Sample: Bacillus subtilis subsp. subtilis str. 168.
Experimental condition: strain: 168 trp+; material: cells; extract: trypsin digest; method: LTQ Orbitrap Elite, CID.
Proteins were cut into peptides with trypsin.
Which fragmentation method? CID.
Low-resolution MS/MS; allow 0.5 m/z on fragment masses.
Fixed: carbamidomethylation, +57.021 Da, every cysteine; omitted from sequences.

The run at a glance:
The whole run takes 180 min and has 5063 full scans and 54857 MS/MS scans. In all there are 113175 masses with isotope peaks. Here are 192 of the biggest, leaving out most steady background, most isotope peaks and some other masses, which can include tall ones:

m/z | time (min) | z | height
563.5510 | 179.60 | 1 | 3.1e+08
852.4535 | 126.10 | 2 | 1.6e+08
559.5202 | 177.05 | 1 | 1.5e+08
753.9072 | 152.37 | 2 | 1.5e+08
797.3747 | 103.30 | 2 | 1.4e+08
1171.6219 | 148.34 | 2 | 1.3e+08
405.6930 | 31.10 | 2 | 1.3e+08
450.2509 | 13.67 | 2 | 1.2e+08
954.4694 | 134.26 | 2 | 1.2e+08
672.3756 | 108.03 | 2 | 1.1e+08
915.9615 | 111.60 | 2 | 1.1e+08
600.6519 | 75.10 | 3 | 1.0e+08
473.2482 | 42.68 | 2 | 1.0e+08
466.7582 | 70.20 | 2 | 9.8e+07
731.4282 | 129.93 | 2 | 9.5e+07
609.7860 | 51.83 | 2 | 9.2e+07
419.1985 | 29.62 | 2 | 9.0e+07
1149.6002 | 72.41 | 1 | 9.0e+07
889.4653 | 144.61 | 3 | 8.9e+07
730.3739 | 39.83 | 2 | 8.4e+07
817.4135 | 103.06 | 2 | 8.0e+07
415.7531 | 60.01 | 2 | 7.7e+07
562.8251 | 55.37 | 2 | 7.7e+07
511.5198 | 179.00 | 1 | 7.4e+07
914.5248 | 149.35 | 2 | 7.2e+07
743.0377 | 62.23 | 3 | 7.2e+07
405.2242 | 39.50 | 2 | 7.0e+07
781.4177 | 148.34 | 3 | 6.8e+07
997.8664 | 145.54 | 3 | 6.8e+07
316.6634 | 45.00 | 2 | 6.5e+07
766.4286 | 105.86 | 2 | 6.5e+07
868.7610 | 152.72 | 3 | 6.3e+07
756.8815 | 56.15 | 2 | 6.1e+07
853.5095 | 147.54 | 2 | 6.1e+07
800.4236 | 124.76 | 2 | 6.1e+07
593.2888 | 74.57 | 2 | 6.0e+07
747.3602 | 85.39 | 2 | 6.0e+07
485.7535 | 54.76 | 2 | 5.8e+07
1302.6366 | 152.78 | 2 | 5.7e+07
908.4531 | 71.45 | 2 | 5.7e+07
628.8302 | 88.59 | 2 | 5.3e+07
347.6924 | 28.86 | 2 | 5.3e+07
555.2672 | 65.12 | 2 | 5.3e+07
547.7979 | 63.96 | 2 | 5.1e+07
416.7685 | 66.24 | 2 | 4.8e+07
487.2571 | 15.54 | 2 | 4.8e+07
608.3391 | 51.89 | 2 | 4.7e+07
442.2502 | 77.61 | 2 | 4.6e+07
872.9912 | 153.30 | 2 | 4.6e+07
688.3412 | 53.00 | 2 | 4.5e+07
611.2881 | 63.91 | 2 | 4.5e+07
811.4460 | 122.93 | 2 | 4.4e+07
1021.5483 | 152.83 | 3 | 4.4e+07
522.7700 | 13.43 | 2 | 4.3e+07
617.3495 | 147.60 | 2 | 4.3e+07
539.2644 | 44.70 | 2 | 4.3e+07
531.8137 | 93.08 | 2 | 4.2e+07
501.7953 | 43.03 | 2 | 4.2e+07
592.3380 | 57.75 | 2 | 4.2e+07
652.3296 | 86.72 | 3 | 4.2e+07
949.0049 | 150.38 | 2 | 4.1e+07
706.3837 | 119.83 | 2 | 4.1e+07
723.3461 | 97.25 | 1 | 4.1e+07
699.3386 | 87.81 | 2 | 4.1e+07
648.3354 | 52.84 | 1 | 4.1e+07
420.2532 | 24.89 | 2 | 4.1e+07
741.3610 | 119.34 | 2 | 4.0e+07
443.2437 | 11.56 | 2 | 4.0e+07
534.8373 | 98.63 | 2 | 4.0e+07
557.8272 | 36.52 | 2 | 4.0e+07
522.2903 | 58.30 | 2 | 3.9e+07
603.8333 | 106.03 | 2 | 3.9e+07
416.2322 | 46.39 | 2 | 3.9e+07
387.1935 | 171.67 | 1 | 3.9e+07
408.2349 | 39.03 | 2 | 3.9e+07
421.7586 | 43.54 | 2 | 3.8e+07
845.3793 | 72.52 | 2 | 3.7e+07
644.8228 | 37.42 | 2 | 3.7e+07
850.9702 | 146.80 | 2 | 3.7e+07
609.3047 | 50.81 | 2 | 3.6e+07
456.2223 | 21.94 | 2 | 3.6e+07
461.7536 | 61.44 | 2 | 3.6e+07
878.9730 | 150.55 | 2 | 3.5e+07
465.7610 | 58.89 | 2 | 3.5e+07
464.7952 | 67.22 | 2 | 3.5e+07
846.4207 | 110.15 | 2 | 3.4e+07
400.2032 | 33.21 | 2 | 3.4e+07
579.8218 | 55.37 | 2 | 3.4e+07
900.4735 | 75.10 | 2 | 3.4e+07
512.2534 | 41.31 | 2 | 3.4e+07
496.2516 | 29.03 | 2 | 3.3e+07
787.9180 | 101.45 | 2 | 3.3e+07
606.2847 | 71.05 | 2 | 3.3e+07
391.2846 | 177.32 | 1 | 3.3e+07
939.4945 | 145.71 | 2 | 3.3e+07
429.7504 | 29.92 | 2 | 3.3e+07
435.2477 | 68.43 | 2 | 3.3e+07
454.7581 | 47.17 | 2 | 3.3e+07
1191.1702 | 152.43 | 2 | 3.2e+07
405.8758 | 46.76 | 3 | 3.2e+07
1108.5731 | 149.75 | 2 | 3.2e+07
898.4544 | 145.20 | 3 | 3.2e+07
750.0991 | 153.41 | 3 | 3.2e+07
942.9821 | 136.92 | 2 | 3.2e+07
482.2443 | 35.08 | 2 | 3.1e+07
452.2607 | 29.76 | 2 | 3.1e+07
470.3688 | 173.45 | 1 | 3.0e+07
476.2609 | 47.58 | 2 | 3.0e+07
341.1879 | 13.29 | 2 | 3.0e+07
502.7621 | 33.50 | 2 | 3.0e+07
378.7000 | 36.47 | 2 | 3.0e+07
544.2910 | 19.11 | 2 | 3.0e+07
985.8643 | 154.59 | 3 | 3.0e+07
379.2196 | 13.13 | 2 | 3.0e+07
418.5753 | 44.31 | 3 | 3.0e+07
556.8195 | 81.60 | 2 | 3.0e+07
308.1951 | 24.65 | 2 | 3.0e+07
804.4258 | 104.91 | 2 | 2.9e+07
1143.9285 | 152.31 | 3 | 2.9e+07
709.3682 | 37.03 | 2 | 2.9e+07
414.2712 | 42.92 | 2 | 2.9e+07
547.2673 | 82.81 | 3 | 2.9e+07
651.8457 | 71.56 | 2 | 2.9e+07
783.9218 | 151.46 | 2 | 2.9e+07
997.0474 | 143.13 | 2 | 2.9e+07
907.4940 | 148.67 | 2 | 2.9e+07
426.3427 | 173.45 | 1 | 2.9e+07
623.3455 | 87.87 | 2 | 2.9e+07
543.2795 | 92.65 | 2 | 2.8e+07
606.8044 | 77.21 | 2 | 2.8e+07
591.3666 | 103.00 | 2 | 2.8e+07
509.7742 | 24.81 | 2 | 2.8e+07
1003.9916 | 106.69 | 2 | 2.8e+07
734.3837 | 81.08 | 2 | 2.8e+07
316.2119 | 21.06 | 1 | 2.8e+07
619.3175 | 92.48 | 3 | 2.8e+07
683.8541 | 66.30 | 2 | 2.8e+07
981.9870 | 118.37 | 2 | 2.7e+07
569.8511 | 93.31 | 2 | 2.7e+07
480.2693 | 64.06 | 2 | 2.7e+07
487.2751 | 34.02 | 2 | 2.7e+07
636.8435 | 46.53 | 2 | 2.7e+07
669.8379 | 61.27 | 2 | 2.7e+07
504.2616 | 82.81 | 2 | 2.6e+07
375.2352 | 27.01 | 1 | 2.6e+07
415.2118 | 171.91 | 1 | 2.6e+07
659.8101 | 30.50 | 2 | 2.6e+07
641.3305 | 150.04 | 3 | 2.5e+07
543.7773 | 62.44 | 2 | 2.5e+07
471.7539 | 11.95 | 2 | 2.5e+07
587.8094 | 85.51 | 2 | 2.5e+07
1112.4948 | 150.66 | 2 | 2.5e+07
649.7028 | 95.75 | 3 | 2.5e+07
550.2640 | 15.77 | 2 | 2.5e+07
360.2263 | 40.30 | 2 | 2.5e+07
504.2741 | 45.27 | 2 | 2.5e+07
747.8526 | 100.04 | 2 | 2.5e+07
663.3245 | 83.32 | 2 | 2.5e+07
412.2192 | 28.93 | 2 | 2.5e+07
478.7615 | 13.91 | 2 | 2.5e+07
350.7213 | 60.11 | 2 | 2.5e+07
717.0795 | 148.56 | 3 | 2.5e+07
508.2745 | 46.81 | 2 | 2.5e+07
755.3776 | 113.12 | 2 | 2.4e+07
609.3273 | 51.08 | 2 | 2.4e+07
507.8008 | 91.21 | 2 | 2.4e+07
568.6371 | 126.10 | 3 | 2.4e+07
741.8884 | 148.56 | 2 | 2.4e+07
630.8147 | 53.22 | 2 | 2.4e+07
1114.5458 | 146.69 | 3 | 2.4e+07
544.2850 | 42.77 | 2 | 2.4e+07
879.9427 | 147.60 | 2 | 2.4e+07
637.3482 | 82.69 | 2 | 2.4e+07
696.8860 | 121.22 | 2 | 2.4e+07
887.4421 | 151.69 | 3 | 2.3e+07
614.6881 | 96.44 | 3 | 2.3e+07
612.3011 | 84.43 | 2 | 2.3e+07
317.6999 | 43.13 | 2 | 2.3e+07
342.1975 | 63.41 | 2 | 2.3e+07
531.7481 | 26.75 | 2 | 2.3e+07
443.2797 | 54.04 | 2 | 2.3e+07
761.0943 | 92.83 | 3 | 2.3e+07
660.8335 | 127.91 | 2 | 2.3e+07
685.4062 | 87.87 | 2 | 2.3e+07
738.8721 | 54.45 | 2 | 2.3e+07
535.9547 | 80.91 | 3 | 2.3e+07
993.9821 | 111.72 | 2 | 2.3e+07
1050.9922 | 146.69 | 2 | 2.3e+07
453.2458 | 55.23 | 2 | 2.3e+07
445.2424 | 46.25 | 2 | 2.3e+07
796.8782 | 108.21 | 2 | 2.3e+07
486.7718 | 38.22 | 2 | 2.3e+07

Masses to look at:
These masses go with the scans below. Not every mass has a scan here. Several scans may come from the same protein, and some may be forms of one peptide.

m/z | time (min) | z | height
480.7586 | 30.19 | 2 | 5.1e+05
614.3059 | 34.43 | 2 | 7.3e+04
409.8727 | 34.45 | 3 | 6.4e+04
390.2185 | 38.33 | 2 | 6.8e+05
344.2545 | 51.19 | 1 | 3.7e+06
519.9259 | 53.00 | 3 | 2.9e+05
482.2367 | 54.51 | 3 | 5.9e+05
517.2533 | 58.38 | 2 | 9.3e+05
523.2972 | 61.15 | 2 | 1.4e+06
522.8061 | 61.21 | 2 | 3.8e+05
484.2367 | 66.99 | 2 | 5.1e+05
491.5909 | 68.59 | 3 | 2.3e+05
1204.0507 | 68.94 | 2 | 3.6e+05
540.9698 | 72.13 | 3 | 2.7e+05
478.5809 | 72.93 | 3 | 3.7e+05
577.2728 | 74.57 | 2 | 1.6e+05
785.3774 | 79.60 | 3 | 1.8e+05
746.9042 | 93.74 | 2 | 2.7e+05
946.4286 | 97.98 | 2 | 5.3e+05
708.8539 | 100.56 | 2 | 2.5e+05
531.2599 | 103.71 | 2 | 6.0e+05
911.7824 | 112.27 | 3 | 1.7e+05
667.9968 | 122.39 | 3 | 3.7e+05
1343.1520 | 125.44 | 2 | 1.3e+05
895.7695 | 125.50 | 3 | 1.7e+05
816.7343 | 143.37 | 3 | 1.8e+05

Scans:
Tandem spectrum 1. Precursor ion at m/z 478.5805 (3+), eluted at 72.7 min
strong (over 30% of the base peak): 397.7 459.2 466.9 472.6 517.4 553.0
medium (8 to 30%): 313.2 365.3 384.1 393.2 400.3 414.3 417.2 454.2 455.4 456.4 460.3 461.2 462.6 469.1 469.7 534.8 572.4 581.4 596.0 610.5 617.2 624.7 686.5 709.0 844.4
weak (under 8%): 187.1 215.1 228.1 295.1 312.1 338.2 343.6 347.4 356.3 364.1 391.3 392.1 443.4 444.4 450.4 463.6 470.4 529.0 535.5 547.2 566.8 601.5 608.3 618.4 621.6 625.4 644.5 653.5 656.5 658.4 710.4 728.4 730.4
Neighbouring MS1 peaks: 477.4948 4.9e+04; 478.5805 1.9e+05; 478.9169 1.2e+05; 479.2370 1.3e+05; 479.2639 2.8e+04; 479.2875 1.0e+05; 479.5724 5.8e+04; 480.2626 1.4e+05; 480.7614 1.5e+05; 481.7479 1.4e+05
Top hit: QGSGAAYLNIFHR (99%)
Source protein: Ribonucleoside-diphosphate reductase subunit alpha (nrdE, P50620)
Peak annotations:
m/z 313.2: b4-NH3
m/z 384.1: b5-NH3
m/z 400.3: y6++
m/z 417.2: y11+++
m/z 454.2: b6-H2O
m/z 459.2: y3
m/z 460.3: y3 M+1
m/z 517.4: y8++
m/z 553.0: y9++
m/z 572.4: y4
m/z 581.4: y10++
m/z 653.5: y12++
m/z 686.5: y5
m/z 730.4: b8-H2O

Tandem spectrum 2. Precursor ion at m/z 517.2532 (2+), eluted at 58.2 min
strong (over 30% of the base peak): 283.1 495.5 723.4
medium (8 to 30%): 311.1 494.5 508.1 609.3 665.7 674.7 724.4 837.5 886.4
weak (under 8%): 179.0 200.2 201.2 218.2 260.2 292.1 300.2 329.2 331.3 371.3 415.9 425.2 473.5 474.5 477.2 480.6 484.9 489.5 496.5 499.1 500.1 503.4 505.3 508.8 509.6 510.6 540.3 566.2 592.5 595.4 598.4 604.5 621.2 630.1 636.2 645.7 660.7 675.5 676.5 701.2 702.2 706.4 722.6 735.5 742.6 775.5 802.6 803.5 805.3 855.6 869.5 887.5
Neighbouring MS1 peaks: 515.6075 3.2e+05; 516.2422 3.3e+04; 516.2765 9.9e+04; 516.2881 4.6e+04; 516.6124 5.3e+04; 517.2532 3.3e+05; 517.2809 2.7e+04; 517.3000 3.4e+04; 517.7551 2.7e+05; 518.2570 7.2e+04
Top hit: FYNDYALK (99%)
Source protein: Ribonucleoside-diphosphate reductase subunit alpha (nrdE, P50620) (or a close relative)
Peak annotations:
m/z 260.2: y2
m/z 283.1: a2
m/z 311.1: b2
m/z 331.3: y3
m/z 425.2: b3
m/z 494.5: y4
m/z 508.1: precursor-H2O++
m/z 540.3: b4
m/z 609.3: y5
m/z 706.4: y6-NH3
m/z 723.4: y6
m/z 724.4: y6 M+1
m/z 886.4: y7

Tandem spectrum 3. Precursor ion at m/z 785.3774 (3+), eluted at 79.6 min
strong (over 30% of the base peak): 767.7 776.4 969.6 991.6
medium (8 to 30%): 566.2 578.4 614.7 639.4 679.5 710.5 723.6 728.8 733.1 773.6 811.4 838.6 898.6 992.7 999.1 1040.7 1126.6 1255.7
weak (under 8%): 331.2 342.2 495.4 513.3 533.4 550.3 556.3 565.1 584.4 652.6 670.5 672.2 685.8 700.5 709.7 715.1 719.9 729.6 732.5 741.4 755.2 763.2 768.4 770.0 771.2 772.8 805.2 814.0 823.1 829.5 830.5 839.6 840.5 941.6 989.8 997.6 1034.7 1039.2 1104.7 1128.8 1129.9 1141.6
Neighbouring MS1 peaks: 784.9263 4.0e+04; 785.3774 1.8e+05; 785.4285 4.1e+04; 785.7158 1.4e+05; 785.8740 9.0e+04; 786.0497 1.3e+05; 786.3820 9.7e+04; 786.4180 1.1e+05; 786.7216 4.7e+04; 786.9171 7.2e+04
Top hit: GSAAADNSRPTTVEVSTADFVMK (90%)
Source protein: Uncharacterized oxidoreductase YrbE (yrbE, O05389)
Peak annotations:
m/z 614.7: b13++
m/z 639.4: y5
m/z 679.5: b14++
m/z 710.5: y6
m/z 728.8: b15++
m/z 763.2: y14++
m/z 811.4: y7
m/z 823.1: b17++
m/z 830.5: b9
m/z 898.6: y8
m/z 941.6: y17++
m/z 997.6: y9
m/z 999.1: y18++
m/z 1034.7: y19++
m/z 1039.2: b21++
m/z 1104.7: b22++
m/z 1126.6: y10

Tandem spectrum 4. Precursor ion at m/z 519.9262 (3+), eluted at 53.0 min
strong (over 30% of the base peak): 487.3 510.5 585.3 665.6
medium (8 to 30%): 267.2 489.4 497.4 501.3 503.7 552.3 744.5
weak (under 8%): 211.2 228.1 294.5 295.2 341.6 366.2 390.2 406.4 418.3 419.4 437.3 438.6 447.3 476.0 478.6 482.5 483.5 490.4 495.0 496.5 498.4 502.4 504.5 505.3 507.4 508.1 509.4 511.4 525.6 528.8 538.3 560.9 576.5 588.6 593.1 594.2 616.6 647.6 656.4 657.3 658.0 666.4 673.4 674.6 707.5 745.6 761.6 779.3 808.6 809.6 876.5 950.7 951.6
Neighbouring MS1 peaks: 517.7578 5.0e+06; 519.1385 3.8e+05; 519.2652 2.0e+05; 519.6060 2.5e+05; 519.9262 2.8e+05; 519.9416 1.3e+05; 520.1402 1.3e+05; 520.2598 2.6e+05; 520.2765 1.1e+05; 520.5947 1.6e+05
Top hit: SRDPEPPNIDYVR (99%)
Source protein: Uncharacterized oxidoreductase YrbE (yrbE, O05389)
Peak annotations:
m/z 437.3: y3
m/z 487.3: y8++
m/z 503.7: b9++
m/z 552.3: y4
m/z 585.3: b5
m/z 665.6: y5
m/z 666.4: y5 M+1
m/z 876.5: y7

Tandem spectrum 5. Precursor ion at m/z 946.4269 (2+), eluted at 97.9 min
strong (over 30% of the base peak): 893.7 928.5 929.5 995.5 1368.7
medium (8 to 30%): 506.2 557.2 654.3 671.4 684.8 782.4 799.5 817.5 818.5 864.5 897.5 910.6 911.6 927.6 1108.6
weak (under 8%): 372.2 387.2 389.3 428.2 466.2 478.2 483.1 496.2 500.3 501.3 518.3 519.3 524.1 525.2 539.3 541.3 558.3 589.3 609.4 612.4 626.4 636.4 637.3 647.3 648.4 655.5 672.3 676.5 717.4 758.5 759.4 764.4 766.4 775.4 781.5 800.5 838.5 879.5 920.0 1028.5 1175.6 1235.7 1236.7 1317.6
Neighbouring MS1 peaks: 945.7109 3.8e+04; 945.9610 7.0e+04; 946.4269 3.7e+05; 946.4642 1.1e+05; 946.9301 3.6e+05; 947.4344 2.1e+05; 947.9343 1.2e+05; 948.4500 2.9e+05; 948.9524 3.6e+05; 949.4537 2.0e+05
Top hit: SESGYPYIMFQDNVNK (99%)
Source protein: Ribonucleoside-diphosphate reductase subunit alpha (nrdE, P50620)
Peak annotations:
m/z 496.2: a5
m/z 506.2: b5-H2O
m/z 524.1: b5
m/z 589.3: y5
m/z 636.4: y10++
m/z 684.8: y11++
m/z 717.4: y6
m/z 838.5: y14++
m/z 864.5: y7
m/z 879.5: b8-H2O
m/z 897.5: b8
m/z 995.5: y8
m/z 1028.5: b9
m/z 1108.6: y9
m/z 1175.6: b10
m/z 1368.7: y11

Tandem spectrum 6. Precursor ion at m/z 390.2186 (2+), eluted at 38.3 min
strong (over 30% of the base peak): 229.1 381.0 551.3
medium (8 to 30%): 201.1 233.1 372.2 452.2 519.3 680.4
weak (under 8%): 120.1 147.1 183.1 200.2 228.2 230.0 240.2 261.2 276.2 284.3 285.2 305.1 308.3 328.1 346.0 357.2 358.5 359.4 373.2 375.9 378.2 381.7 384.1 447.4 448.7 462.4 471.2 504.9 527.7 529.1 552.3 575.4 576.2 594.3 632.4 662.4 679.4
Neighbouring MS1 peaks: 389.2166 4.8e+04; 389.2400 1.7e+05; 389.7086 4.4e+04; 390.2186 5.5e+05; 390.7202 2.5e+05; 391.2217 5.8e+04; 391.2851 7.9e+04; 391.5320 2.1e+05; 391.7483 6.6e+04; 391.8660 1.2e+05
Top hit: VEVFGTK (98%)
Source protein: Uncharacterized oxidoreductase YrbE (yrbE, O05389)
Peak annotations:
m/z 201.1: a2
m/z 229.1: b2
m/z 305.1: y3
m/z 328.1: b3
m/z 381.0: precursor-H2O++
m/z 452.2: y4
m/z 551.3: y5
m/z 552.3: y5 M+1
m/z 680.4: y6

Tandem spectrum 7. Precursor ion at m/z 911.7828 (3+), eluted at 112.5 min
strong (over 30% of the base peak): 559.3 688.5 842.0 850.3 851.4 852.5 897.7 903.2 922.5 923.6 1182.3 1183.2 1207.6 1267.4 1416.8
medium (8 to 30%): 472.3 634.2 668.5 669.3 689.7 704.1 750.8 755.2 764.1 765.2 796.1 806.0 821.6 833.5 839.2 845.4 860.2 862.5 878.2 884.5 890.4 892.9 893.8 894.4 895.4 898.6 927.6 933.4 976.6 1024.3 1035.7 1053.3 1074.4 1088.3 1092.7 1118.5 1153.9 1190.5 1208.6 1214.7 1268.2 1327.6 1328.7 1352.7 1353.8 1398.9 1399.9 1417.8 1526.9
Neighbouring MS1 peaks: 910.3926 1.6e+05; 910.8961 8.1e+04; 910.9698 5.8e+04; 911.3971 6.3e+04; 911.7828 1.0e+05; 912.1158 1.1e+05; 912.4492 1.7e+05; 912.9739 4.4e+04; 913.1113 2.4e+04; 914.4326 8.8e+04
Top hit: SIGLGAMNLHGYLAQN(+0.98)GIAYESPEAR (98%)
Source protein: Ribonucleoside-diphosphate reductase subunit alpha (nrdE, P50620)
Peak annotations:
m/z 472.3: y4
m/z 559.3: y5
m/z 668.5: y12++
m/z 688.5: y6
m/z 689.7: y6 M+1
m/z 704.1: y13++
m/z 755.2: b15-H2O++
m/z 764.1: b15++
m/z 821.6: b16++
m/z 842.0: y15++
m/z 845.4: y24+++
m/z 850.3: b17++
m/z 851.4: y7
m/z 852.5: y7 M+1
m/z 897.7: b18-H2O++
m/z 922.5: y8
m/z 923.6: y8 M+1
m/z 976.6: b10-H2O
m/z 1035.7: y9
m/z 1088.3: b21++
m/z 1092.7: y10
m/z 1118.5: y20++
m/z 1153.9: y21++
m/z 1182.3: y22++
m/z 1190.5: y11-NH3
m/z 1207.6: y11
m/z 1208.6: y11 M+1
m/z 1214.7: b12
m/z 1267.4: y24++
m/z 1327.6: b13
m/z 1328.7: b13 M+1
m/z 1398.9: b14
m/z 1399.9: b14 M+1
m/z 1526.9: b15

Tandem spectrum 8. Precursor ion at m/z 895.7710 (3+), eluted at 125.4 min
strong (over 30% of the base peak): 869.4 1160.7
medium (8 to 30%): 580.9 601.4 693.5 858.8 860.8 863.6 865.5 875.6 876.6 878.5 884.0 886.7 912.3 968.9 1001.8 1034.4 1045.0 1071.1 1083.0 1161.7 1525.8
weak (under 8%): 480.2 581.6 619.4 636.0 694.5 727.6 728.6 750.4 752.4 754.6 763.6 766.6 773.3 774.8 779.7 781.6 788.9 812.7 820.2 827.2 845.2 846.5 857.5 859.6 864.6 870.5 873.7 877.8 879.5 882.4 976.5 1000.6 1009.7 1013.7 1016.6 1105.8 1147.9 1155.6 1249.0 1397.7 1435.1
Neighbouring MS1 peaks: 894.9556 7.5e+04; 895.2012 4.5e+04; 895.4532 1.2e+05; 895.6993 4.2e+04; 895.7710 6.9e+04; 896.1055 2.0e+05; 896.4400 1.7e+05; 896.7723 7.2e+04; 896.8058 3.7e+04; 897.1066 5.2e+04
Top hit: EYVNLMINQEYQPSTPTFLNAGR (90%)
Source protein: Ribonucleoside-diphosphate reductase subunit alpha (nrdE, P50620)
Peak annotations:
m/z 580.9: y11++
m/z 601.4: b5-H2O
m/z 619.4: b5
m/z 750.4: b6
m/z 763.6: b12++
m/z 857.5: y8-H2O
m/z 863.6: b7
m/z 864.6: b7 M+1
m/z 875.6: y8
m/z 876.6: y8 M+1
m/z 912.3: y16++
m/z 968.9: y17++
m/z 976.5: y9
m/z 1034.4: y18++
m/z 1105.8: b9
m/z 1147.9: y20++
m/z 1160.7: y11
m/z 1161.7: y11 M+1
m/z 1397.7: b11
m/z 1525.8: b12

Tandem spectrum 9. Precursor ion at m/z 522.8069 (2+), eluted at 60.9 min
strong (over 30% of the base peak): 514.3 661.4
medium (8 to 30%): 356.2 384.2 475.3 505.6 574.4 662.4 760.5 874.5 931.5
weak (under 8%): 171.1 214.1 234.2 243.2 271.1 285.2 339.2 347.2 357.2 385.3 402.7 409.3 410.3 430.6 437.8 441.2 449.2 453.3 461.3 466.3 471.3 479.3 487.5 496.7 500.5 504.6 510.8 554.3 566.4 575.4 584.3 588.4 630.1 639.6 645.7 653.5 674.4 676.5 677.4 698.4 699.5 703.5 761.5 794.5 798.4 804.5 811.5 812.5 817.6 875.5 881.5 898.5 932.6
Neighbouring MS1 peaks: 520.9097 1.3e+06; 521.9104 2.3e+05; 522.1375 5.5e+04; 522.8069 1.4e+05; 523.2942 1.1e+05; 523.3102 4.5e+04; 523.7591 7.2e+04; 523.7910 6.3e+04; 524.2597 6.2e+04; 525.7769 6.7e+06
Top hit: LGGGVSLNLSK (99%)
Source protein: Ribonucleoside-diphosphate reductase subunit alpha (nrdE, P50620)
Peak annotations:
m/z 171.1: b2
m/z 234.2: y2
m/z 285.2: b4
m/z 347.2: y3
m/z 356.2: a5
m/z 384.2: b5
m/z 385.3: b5 M+1
m/z 409.3: y8++
m/z 437.8: y9++
m/z 453.3: b6-H2O
m/z 461.3: y4
m/z 466.3: y10++
m/z 471.3: b6
m/z 574.4: y5
m/z 575.4: y5 M+1
m/z 584.3: b7
m/z 661.4: y6
m/z 662.4: y6 M+1
m/z 698.4: b8
m/z 760.5: y7
m/z 761.5: y7 M+1
m/z 794.5: b9-NH3
m/z 811.5: b9
m/z 812.5: b9 M+1
m/z 817.6: y8
m/z 874.5: y9
m/z 875.5: y9 M+1
m/z 881.5: b10-NH3
m/z 898.5: b10
m/z 931.5: y10
m/z 932.6: y10 M+1

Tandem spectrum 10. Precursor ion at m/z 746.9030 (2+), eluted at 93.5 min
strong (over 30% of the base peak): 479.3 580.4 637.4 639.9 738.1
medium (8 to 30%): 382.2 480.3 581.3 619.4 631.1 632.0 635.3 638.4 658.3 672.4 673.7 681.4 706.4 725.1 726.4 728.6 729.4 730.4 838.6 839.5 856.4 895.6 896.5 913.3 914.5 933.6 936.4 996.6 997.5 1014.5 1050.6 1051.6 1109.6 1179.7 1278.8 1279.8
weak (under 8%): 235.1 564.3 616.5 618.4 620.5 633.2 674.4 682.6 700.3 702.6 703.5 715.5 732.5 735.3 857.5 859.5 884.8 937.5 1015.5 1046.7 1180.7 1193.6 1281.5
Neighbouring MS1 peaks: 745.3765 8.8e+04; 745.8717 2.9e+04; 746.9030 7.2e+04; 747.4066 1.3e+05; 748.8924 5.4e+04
Top hit: TIVENGEIGTPHLL (99%)
Source protein: Uncharacterized oxidoreductase YrbE (yrbE, O05389)
Peak annotations:
m/z 382.2: y3
m/z 479.3: y4
m/z 480.3: y4 M+1
m/z 580.4: y5
m/z 581.3: y5 M+1
m/z 619.4: y6-H2O
m/z 620.5: y6-H2O M+1
m/z 637.4: y6
m/z 638.4: y6 M+1
m/z 639.9: y12++
m/z 681.4: b13++
m/z 726.4: b7-NH3
m/z 732.5: y7-H2O
m/z 738.1: precursor-H2O++
m/z 856.4: b8
m/z 857.5: b8 M+1
m/z 896.5: b9-NH3
m/z 913.3: b9
m/z 914.5: b9 M+1
m/z 936.4: y9
m/z 937.5: y9 M+1
m/z 996.6: b10-H2O
m/z 997.5: b10-NH3
m/z 1014.5: b10
m/z 1015.5: b10 M+1
m/z 1050.6: y10
m/z 1051.6: y10 M+1
m/z 1179.7: y11
m/z 1180.7: y11 M+1
m/z 1278.8: y12
m/z 1279.8: y12 M+1

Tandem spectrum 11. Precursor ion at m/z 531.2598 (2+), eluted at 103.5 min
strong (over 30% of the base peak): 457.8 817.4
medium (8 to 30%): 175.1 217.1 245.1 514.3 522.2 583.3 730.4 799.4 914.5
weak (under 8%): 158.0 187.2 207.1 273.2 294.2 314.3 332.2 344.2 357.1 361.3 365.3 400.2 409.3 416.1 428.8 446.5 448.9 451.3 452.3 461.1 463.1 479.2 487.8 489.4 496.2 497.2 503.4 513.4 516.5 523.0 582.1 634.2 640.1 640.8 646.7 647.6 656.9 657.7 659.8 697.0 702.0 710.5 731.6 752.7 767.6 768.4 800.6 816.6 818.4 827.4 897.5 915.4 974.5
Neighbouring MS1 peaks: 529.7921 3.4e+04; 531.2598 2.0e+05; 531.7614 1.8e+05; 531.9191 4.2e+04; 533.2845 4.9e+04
Top hit: FPSFMSAFK (99%)
Source protein: Ribonucleoside-diphosphate reductase subunit alpha (nrdE, P50620) (or a close relative)
Peak annotations:
m/z 217.1: a2
m/z 245.1: b2
m/z 332.2: b3
m/z 400.2: y7-H2O++
m/z 409.3: y7++
m/z 452.3: y4
m/z 457.8: y8++
m/z 479.2: b4
m/z 522.2: precursor-H2O++
m/z 583.3: y5
m/z 730.4: y6
m/z 799.4: y7-H2O
m/z 800.6: y7-H2O M+1
m/z 817.4: y7
m/z 818.4: y7 M+1
m/z 914.5: y8
m/z 915.4: b8

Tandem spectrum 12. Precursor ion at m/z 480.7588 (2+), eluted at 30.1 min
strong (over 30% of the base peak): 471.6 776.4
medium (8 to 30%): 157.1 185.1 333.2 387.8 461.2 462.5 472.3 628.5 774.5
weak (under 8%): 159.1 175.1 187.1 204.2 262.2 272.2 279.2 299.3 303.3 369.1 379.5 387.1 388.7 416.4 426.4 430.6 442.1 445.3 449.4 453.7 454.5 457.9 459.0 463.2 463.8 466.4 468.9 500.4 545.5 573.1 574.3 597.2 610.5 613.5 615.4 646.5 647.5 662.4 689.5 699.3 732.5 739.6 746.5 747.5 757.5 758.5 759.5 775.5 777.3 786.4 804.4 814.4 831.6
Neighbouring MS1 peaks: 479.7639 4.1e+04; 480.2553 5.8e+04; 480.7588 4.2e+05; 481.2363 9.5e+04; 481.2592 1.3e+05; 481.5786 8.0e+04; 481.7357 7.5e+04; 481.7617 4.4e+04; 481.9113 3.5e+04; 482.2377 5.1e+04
Top hit: AISDIQASR (99%)
Source protein: Uncharacterized oxidoreductase YrbE (yrbE, O05389)
Peak annotations:
m/z 157.1: a2 or y1-H2O
m/z 175.1: y1
m/z 185.1: b2
m/z 262.2: y2
m/z 272.2: b3
m/z 333.2: y3
m/z 387.1: b4
m/z 445.3: y8++
m/z 461.2: y4
m/z 471.6: precursor-H2O++
m/z 500.4: b5
m/z 574.3: y5
m/z 628.5: b6
m/z 689.5: y6
m/z 699.3: b7
m/z 776.4: y7
m/z 777.3: y7 M+1
m/z 786.4: b8

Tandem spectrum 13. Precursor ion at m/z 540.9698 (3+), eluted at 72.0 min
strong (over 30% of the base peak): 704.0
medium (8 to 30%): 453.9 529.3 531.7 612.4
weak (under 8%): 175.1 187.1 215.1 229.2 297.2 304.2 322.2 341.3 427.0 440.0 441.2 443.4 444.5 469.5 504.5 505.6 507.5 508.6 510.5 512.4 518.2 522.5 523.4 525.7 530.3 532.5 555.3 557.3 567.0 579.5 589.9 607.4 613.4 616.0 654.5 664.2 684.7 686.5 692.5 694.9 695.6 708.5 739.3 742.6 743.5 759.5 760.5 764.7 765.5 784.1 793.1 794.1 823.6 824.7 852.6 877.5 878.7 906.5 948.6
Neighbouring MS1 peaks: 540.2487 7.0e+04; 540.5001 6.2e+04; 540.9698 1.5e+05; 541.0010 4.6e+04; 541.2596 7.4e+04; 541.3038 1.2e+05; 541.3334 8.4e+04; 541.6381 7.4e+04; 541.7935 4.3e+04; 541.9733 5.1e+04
Against scan 10, the neutral mass is about 128.10 Da heavier. Moved by the same mass, divided by the ion's charge: scan 10's y4 to 607.4 (y5 here), y6 to 765.5 (y7 here), y12++ to 704.0 (y13++ here).
Top hit: TIVENGEIGTPHLLK (99%)
Source protein: Uncharacterized oxidoreductase YrbE (yrbE, O05389)
Peak annotations:
m/z 215.1: b2
m/z 304.2: y5++
m/z 443.4: b4
m/z 529.3: a5
m/z 557.3: b5
m/z 589.9: y11++
m/z 607.4: y5
m/z 654.5: y12++
m/z 704.0: y13++
m/z 765.5: y7
m/z 878.7: y8

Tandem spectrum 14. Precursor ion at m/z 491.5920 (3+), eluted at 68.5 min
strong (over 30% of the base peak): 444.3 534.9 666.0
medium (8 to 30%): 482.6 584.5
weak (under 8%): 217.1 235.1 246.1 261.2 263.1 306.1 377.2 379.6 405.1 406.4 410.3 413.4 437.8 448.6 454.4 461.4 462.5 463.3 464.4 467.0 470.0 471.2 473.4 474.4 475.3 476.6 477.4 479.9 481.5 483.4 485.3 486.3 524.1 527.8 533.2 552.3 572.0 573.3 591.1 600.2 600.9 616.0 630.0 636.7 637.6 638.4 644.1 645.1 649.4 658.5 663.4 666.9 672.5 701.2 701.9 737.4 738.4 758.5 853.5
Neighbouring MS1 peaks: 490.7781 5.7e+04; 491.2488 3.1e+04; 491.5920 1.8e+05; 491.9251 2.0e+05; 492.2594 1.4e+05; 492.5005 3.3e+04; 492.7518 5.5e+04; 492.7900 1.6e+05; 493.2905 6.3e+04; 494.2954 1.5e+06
Top hit: AAYVFYPHTIYK (99%)
Source protein: Ribonucleoside-diphosphate reductase subunit alpha (nrdE, P50620)
Peak annotations:
m/z 306.1: b3
m/z 377.2: a4
m/z 444.3: y10+++
m/z 461.4: y7++
m/z 534.9: y8++
m/z 552.3: b5
m/z 584.5: y9++
m/z 666.0: y10++
m/z 758.5: y6

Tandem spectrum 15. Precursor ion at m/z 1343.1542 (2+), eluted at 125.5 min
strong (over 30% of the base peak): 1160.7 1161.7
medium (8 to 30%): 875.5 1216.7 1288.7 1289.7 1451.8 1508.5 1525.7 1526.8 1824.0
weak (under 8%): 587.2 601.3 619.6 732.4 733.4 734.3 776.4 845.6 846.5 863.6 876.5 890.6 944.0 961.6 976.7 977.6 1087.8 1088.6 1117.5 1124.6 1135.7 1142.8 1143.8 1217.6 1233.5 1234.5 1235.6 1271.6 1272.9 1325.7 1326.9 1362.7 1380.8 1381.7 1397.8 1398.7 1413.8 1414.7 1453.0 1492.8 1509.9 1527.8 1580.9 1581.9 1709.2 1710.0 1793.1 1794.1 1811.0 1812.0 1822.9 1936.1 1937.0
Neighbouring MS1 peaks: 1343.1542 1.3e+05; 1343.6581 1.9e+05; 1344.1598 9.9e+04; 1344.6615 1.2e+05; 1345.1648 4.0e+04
The same neutral mass as scan 8, at another charge and at about the same time. Shared peaks include scan 8's b7, b11, b12, y8, y9 and y11.
Top hit: EYVNLMINQEYQPSTPTFLNAGR (90%)
Source protein: Ribonucleoside-diphosphate reductase subunit alpha (nrdE, P50620)
Peak annotations:
m/z 601.3: b5-H2O
m/z 732.4: b6-H2O
m/z 845.6: b7-H2O
m/z 846.5: b7-NH3
m/z 863.6: b7
m/z 875.5: y8
m/z 876.5: y8 M+1
m/z 976.7: y9
m/z 1088.6: b9-NH3
m/z 1142.8: y11-H2O
m/z 1143.8: y11-H2O M+1
m/z 1160.7: y11
m/z 1161.7: y11 M+1
m/z 1216.7: b10-H2O
m/z 1234.5: b10
m/z 1235.6: b10 M+1
m/z 1271.6: y12-NH3
m/z 1288.7: y12
m/z 1289.7: y12 M+1
m/z 1380.8: b11-NH3
m/z 1381.7: b11-NH3 M+1
m/z 1397.8: b11
m/z 1398.7: b11 M+1
m/z 1451.8: y13
m/z 1525.7: b12
m/z 1526.8: b12 M+1
m/z 1580.9: y14
m/z 1581.9: y14 M+1
m/z 1811.0: b15
m/z 1822.9: y16
m/z 1824.0: y16 M+1
m/z 1936.1: y17
m/z 1937.0: y17 M+1

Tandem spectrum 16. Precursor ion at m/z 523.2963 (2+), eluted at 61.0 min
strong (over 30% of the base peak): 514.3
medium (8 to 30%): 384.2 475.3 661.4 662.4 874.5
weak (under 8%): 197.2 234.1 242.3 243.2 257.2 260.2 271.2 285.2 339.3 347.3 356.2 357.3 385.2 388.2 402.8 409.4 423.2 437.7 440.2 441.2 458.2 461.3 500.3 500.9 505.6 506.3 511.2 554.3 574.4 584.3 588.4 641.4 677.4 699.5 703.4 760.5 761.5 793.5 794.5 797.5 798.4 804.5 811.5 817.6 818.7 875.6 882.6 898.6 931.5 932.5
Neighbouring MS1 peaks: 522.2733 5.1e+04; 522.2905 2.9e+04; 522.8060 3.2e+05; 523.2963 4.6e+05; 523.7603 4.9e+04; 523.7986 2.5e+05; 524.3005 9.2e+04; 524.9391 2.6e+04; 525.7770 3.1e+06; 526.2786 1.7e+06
Top hit: LGGGVSLNLSK via the M+1 peak (90%); alternatively QITDISQLK (5%)
Source protein: Ribonucleoside-diphosphate reductase subunit alpha (nrdE, P50620)
Peak annotations for the leading candidate:
m/z 356.2: a5
m/z 384.2: b5
m/z 385.2: b5 M+1
m/z 461.3: y4
m/z 514.3: precursor-H2O++
m/z 574.4: y5
m/z 661.4: y6
m/z 662.4: y6 M+1
m/z 760.5: y7
m/z 761.5: y7 M+1
m/z 817.6: y8
m/z 818.7: y8 M+1
m/z 874.5: y9
m/z 875.6: y9 M+1
m/z 931.5: y10
m/z 932.5: y10 M+1

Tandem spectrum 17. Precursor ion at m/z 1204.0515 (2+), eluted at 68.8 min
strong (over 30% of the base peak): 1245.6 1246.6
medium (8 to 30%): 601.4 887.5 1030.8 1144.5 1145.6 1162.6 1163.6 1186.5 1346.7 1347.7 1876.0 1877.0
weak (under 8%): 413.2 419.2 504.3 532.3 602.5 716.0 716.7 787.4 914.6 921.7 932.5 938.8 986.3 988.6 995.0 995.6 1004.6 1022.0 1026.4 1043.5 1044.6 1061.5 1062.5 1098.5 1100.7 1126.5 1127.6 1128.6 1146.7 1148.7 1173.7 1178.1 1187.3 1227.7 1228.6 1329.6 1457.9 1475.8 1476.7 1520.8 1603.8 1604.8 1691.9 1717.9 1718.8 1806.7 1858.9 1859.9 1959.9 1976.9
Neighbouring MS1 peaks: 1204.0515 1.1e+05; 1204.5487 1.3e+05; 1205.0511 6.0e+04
Top hit: FAEAIGTNQETPCTGNDGLQAGR (99%)
Source protein: Uncharacterized oxidoreductase YrbE (yrbE, O05389)
Peak annotations:
m/z 413.2: y4-H2O
m/z 419.2: b4
m/z 504.3: a5
m/z 532.3: b5
m/z 601.4: y6
m/z 602.5: y6 M+1
m/z 787.4: b8-NH3
m/z 887.5: y9
m/z 914.6: b9-H2O
m/z 932.5: b9
m/z 938.8: y18++
m/z 988.6: y10
m/z 995.0: y19++
m/z 1030.8: y20++
m/z 1043.5: b10-H2O
m/z 1061.5: b10
m/z 1062.5: b10 M+1
m/z 1144.5: b11-H2O
m/z 1148.7: y11
m/z 1162.6: b11
m/z 1163.6: b11 M+1
m/z 1227.7: y12-H2O
m/z 1228.6: y12-NH3
m/z 1245.6: y12
m/z 1246.6: y12 M+1
m/z 1329.6: y13-NH3
m/z 1346.7: y13
m/z 1347.7: y13 M+1
m/z 1475.8: y14
m/z 1520.8: b14
m/z 1603.8: y15
m/z 1604.8: y15 M+1
m/z 1691.9: b16
m/z 1717.9: y16
m/z 1718.8: y16 M+1
m/z 1806.7: b17
m/z 1858.9: y18-NH3
m/z 1859.9: y18-NH3 M+1
m/z 1876.0: y18
m/z 1877.0: y18 M+1
m/z 1959.9: b19-NH3
m/z 1976.9: b19

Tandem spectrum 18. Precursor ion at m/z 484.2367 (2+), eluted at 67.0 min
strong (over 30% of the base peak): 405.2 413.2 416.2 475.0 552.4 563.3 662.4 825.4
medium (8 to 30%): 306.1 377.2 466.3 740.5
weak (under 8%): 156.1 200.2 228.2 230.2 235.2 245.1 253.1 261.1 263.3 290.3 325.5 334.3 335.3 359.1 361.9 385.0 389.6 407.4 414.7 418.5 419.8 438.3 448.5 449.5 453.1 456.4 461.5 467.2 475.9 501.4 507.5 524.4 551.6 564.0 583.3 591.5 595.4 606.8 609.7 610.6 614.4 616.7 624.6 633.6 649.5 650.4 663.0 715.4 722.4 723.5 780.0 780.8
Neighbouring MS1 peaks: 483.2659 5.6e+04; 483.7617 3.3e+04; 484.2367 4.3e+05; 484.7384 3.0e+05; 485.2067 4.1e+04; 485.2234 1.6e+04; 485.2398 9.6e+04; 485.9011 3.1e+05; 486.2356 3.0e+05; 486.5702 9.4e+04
Compared with scan 14, this peptide measures about 505.30 Da lighter. The peaks in common include that scan's b3 and b5. Moved by the same mass, divided by the ion's charge: scan 14's y6 to 253.1 (y2 here), y10++ to 413.2 (y6++ here).
Top hit: AAYVFYPH (99%)
Source protein: Ribonucleoside-diphosphate reductase subunit alpha (nrdE, P50620)
Peak annotations:
m/z 156.1: y1
m/z 235.2: y2-H2O
m/z 253.1: y2
m/z 306.1: b3
m/z 377.2: a4
m/z 405.2: b4
m/z 413.2: y6++
m/z 416.2: y3
m/z 475.0: precursor-H2O++
m/z 524.4: a5
m/z 552.4: b5
m/z 563.3: y4
m/z 662.4: y5
m/z 715.4: b6
m/z 825.4: y6

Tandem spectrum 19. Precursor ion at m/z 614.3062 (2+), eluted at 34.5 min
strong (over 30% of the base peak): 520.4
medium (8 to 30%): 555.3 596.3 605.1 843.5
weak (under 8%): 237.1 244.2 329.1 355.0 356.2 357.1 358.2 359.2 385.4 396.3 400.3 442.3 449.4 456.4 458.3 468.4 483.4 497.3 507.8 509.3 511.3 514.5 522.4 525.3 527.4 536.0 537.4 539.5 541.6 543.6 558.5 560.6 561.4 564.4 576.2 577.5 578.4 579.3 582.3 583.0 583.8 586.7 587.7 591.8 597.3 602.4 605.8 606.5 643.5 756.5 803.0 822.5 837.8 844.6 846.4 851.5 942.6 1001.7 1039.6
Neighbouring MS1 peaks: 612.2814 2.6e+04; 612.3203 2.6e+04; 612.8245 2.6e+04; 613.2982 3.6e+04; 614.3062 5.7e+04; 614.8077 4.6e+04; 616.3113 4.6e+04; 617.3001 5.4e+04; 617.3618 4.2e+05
Top hit: GMPVSIEHTEK (99%)
Source protein: Uncharacterized oxidoreductase YrbE (yrbE, O05389)
Peak annotations:
m/z 497.3: y4-NH3
m/z 514.5: y4
m/z 520.4: y9++
m/z 605.1: precursor-H2O++
m/z 643.5: y5
m/z 756.5: y6
m/z 843.5: y7
m/z 844.6: y7 M+1
m/z 942.6: y8
m/z 1039.6: y9

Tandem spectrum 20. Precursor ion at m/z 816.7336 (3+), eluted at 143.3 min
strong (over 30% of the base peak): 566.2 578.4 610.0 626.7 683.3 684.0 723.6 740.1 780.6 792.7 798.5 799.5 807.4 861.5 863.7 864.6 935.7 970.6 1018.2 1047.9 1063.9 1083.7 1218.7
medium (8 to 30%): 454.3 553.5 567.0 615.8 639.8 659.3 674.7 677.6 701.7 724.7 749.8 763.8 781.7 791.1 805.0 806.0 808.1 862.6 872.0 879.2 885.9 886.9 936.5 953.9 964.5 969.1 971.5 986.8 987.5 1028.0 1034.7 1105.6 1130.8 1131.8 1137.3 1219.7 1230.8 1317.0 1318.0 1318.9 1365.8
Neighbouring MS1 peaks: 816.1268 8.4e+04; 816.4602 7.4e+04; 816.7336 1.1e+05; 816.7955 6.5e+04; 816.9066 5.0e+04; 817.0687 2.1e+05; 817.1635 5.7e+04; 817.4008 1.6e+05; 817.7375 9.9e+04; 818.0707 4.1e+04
Top hit: DLLHDPDIDAIFICSPTAVHAQ (99%)
Source protein: Uncharacterized oxidoreductase YrbE (yrbE, O05389)
Peak annotations:
m/z 454.3: y4
m/z 553.5: b10++
m/z 610.0: b11++
m/z 615.8: y11++
m/z 674.7: b12-H2O++
m/z 683.3: b12++
m/z 723.6: y7
m/z 724.7: y7 M+1
m/z 740.1: b13++
m/z 863.7: b15++
m/z 970.6: y9
m/z 971.5: y9 M+1
m/z 1034.7: b9
m/z 1047.9: b19++
m/z 1083.7: y10
m/z 1105.6: b10
m/z 1218.7: b11
m/z 1219.7: b11 M+1
m/z 1230.8: y11
m/z 1365.8: b12

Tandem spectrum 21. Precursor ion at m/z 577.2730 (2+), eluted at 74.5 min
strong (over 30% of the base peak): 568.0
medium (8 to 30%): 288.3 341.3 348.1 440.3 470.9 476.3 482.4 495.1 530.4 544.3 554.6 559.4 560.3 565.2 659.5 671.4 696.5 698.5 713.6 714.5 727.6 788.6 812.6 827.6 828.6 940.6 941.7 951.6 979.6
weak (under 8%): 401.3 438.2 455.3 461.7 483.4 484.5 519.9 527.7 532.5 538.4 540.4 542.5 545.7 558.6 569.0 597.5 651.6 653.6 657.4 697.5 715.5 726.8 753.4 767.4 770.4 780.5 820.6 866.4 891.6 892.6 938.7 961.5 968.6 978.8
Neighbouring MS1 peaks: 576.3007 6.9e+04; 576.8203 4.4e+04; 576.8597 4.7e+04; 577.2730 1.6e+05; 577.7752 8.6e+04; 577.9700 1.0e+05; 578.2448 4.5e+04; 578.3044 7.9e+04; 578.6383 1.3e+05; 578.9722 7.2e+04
Top hit: DSYEEEILR (99%)
Source protein: Uncharacterized oxidoreductase YrbE (yrbE, O05389)
Peak annotations:
m/z 288.3: y2
m/z 401.3: y3
m/z 476.3: y7++
m/z 519.9: y8++
m/z 530.4: y4
m/z 568.0: precursor-H2O++
m/z 659.5: y5
m/z 753.4: b6
m/z 788.6: y6
m/z 866.4: b7
m/z 951.6: y7
m/z 961.5: b8-H2O
m/z 979.6: b8

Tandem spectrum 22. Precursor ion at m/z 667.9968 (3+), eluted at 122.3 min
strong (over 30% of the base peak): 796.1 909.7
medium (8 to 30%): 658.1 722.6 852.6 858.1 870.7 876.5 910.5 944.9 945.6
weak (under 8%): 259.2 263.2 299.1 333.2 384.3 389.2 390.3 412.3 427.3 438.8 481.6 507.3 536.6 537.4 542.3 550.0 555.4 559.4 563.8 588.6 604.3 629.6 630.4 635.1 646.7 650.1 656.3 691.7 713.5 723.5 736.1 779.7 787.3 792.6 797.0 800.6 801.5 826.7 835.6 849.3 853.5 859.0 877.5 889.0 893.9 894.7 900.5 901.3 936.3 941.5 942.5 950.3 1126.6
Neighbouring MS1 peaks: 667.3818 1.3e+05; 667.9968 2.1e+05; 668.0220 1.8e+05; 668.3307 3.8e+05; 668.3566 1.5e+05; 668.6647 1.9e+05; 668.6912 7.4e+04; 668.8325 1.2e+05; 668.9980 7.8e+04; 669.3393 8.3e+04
Top hit: IANLFEGMHIPTTEDWK (99%)
Source protein: Ribonucleoside-diphosphate reductase subunit alpha (nrdE, P50620)
Peak annotations:
m/z 333.2: y2
m/z 412.3: b4
m/z 507.3: b9++
m/z 542.3: b5-NH3
m/z 559.4: b5
m/z 658.1: y11++
m/z 722.6: y12++
m/z 796.1: y13++
m/z 835.6: b15++
m/z 852.6: y14++
m/z 876.5: y7 or b8
m/z 909.7: y15++
m/z 944.9: y16++

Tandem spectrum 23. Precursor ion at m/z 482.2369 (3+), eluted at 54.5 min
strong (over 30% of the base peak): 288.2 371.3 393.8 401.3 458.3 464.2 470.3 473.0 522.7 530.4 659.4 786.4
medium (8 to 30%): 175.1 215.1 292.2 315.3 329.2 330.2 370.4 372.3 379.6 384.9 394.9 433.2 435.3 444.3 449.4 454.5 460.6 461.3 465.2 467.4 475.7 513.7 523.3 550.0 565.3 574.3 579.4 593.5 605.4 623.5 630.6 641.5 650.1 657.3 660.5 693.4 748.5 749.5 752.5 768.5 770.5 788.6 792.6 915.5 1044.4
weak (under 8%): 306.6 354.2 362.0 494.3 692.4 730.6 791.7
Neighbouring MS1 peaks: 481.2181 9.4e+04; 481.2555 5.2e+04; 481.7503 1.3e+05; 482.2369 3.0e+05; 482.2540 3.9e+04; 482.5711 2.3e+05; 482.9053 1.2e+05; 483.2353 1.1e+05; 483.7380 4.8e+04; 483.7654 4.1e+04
Against scan 21, the neutral mass is about 291.16 Da heavier. Recurring here: scan 21's y2, y3, y4, y5 and y6. Moved by the same mass: scan 21's b6 to 1044.4 (b8 here).
Top hit: YKDSYEEEILR (99%)
Source protein: Uncharacterized oxidoreductase YrbE (yrbE, O05389)
Peak annotations:
m/z 175.1: y1
m/z 288.2: y2
m/z 292.2: b2
m/z 329.2: b5++
m/z 330.2: y5++
m/z 384.9: b6-H2O++
m/z 393.8: b6++
m/z 401.3: y3
m/z 449.4: b7-H2O++
m/z 458.3: b7++
m/z 467.4: y7-H2O++
m/z 494.3: b4
m/z 513.7: b8-H2O++
m/z 522.7: b8++
m/z 530.4: y4
m/z 579.4: b9++
m/z 641.5: y10++
m/z 657.3: b5
m/z 659.4: y5
m/z 660.5: y5 M+1
m/z 770.5: y6-H2O
m/z 786.4: b6
m/z 788.6: y6
m/z 915.5: b7
m/z 1044.4: b8

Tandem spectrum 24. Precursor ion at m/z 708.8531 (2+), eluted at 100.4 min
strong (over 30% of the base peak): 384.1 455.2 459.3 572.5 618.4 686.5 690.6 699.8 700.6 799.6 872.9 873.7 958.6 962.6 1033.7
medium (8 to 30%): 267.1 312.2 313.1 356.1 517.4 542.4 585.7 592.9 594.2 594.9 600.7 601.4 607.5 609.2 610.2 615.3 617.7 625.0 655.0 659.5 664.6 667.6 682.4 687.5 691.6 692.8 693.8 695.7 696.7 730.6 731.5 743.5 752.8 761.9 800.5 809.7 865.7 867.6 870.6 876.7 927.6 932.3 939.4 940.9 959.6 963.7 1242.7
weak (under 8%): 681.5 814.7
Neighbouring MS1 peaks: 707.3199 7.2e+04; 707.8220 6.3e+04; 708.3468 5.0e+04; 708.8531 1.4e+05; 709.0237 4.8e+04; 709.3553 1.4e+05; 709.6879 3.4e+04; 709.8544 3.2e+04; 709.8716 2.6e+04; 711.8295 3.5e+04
Compared with scan 1, the neutral mass is about 17.03 Da lighter. Shared peaks include that scan's y3, y4, y5 and y8++.
Top hit: (-17.03)-QGSGAAYLNIFHR (99%)
Source protein: Ribonucleoside-diphosphate reductase subunit alpha (nrdE, P50620)
Peak annotations:
m/z 312.2: y2
m/z 313.1: b4
m/z 384.1: b5
m/z 455.2: b6
m/z 459.3: y3
m/z 517.4: y8++
m/z 572.5: y4
m/z 601.4: b7-NH3
m/z 618.4: b7
m/z 625.0: y11++
m/z 686.5: y5
m/z 687.5: y5 M+1
m/z 699.8: precursor-H2O++
m/z 731.5: b8
m/z 799.6: y6
m/z 800.5: y6 M+1
m/z 958.6: b10
m/z 959.6: b10 M+1
m/z 962.6: y7
m/z 963.7: y7 M+1
m/z 1033.7: y8
m/z 1242.7: b12

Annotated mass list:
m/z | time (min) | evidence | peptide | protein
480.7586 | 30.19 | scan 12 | AISDIQASR | yrbE
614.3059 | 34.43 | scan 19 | GMPVSIEHTEK | yrbE
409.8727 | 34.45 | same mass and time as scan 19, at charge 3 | GMPVSIEHTEK | yrbE
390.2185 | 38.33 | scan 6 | VEVFGTK | yrbE
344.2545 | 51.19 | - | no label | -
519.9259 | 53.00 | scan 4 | SRDPEPPNIDYVR | yrbE
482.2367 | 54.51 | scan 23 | YKDSYEEEILR | yrbE
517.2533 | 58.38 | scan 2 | FYNDYALK | nrdE (or a close relative)
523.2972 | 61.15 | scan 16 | LGGGVSLNLSK via the M+1 peak | nrdE
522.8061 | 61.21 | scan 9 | LGGGVSLNLSK | nrdE
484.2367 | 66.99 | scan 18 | AAYVFYPH | nrdE
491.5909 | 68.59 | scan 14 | AAYVFYPHTIYK | nrdE
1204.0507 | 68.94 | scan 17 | FAEAIGTNQETPCTGNDGLQAGR | yrbE
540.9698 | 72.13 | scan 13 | TIVENGEIGTPHLLK | yrbE
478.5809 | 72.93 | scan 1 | QGSGAAYLNIFHR | nrdE
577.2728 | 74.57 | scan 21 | DSYEEEILR | yrbE
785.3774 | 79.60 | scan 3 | GSAAADNSRPTTVEVSTADFVMK | yrbE
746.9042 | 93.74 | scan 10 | TIVENGEIGTPHLL | yrbE
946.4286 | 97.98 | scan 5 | SESGYPYIMFQDNVNK | nrdE
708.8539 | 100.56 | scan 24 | (-17.03)-QGSGAAYLNIFHR | nrdE
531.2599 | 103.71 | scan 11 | FPSFMSAFK | nrdE (or a close relative)
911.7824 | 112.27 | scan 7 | SIGLGAMNLHGYLAQN(+0.98)GIAYESPEAR | nrdE
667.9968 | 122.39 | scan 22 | IANLFEGMHIPTTEDWK | nrdE
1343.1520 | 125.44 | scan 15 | EYVNLMINQEYQPSTPTFLNAGR | nrdE
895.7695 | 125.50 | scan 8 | EYVNLMINQEYQPSTPTFLNAGR | nrdE
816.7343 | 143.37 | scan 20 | DLLHDPDIDAIFICSPTAVHAQ | yrbE

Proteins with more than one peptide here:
- Scans 1, 2, 5, 7, 8, 9, 11, 14, 15, 16, 18, 22 and 24: 10 peptides of Ribonucleoside-diphosphate reductase subunit alpha (nrdE, P50620). These scans cover residues 91-107, 139-161, 195-205, 244-256, 297-308, 351-366, 460-485 and 543-559 of its 700 residues. 2 of the peptides could also come from a close relative.
- Scans 3, 4, 6, 10, 12, 13, 17, 19, 20, 21 and 23: 11 peptides of Uncharacterized oxidoreductase YrbE (yrbE, O05389). These scans cover residues 33-41, 60-81, 137-151, 154-166, 243-272, 283-316 and 328-338 of its 341 residues.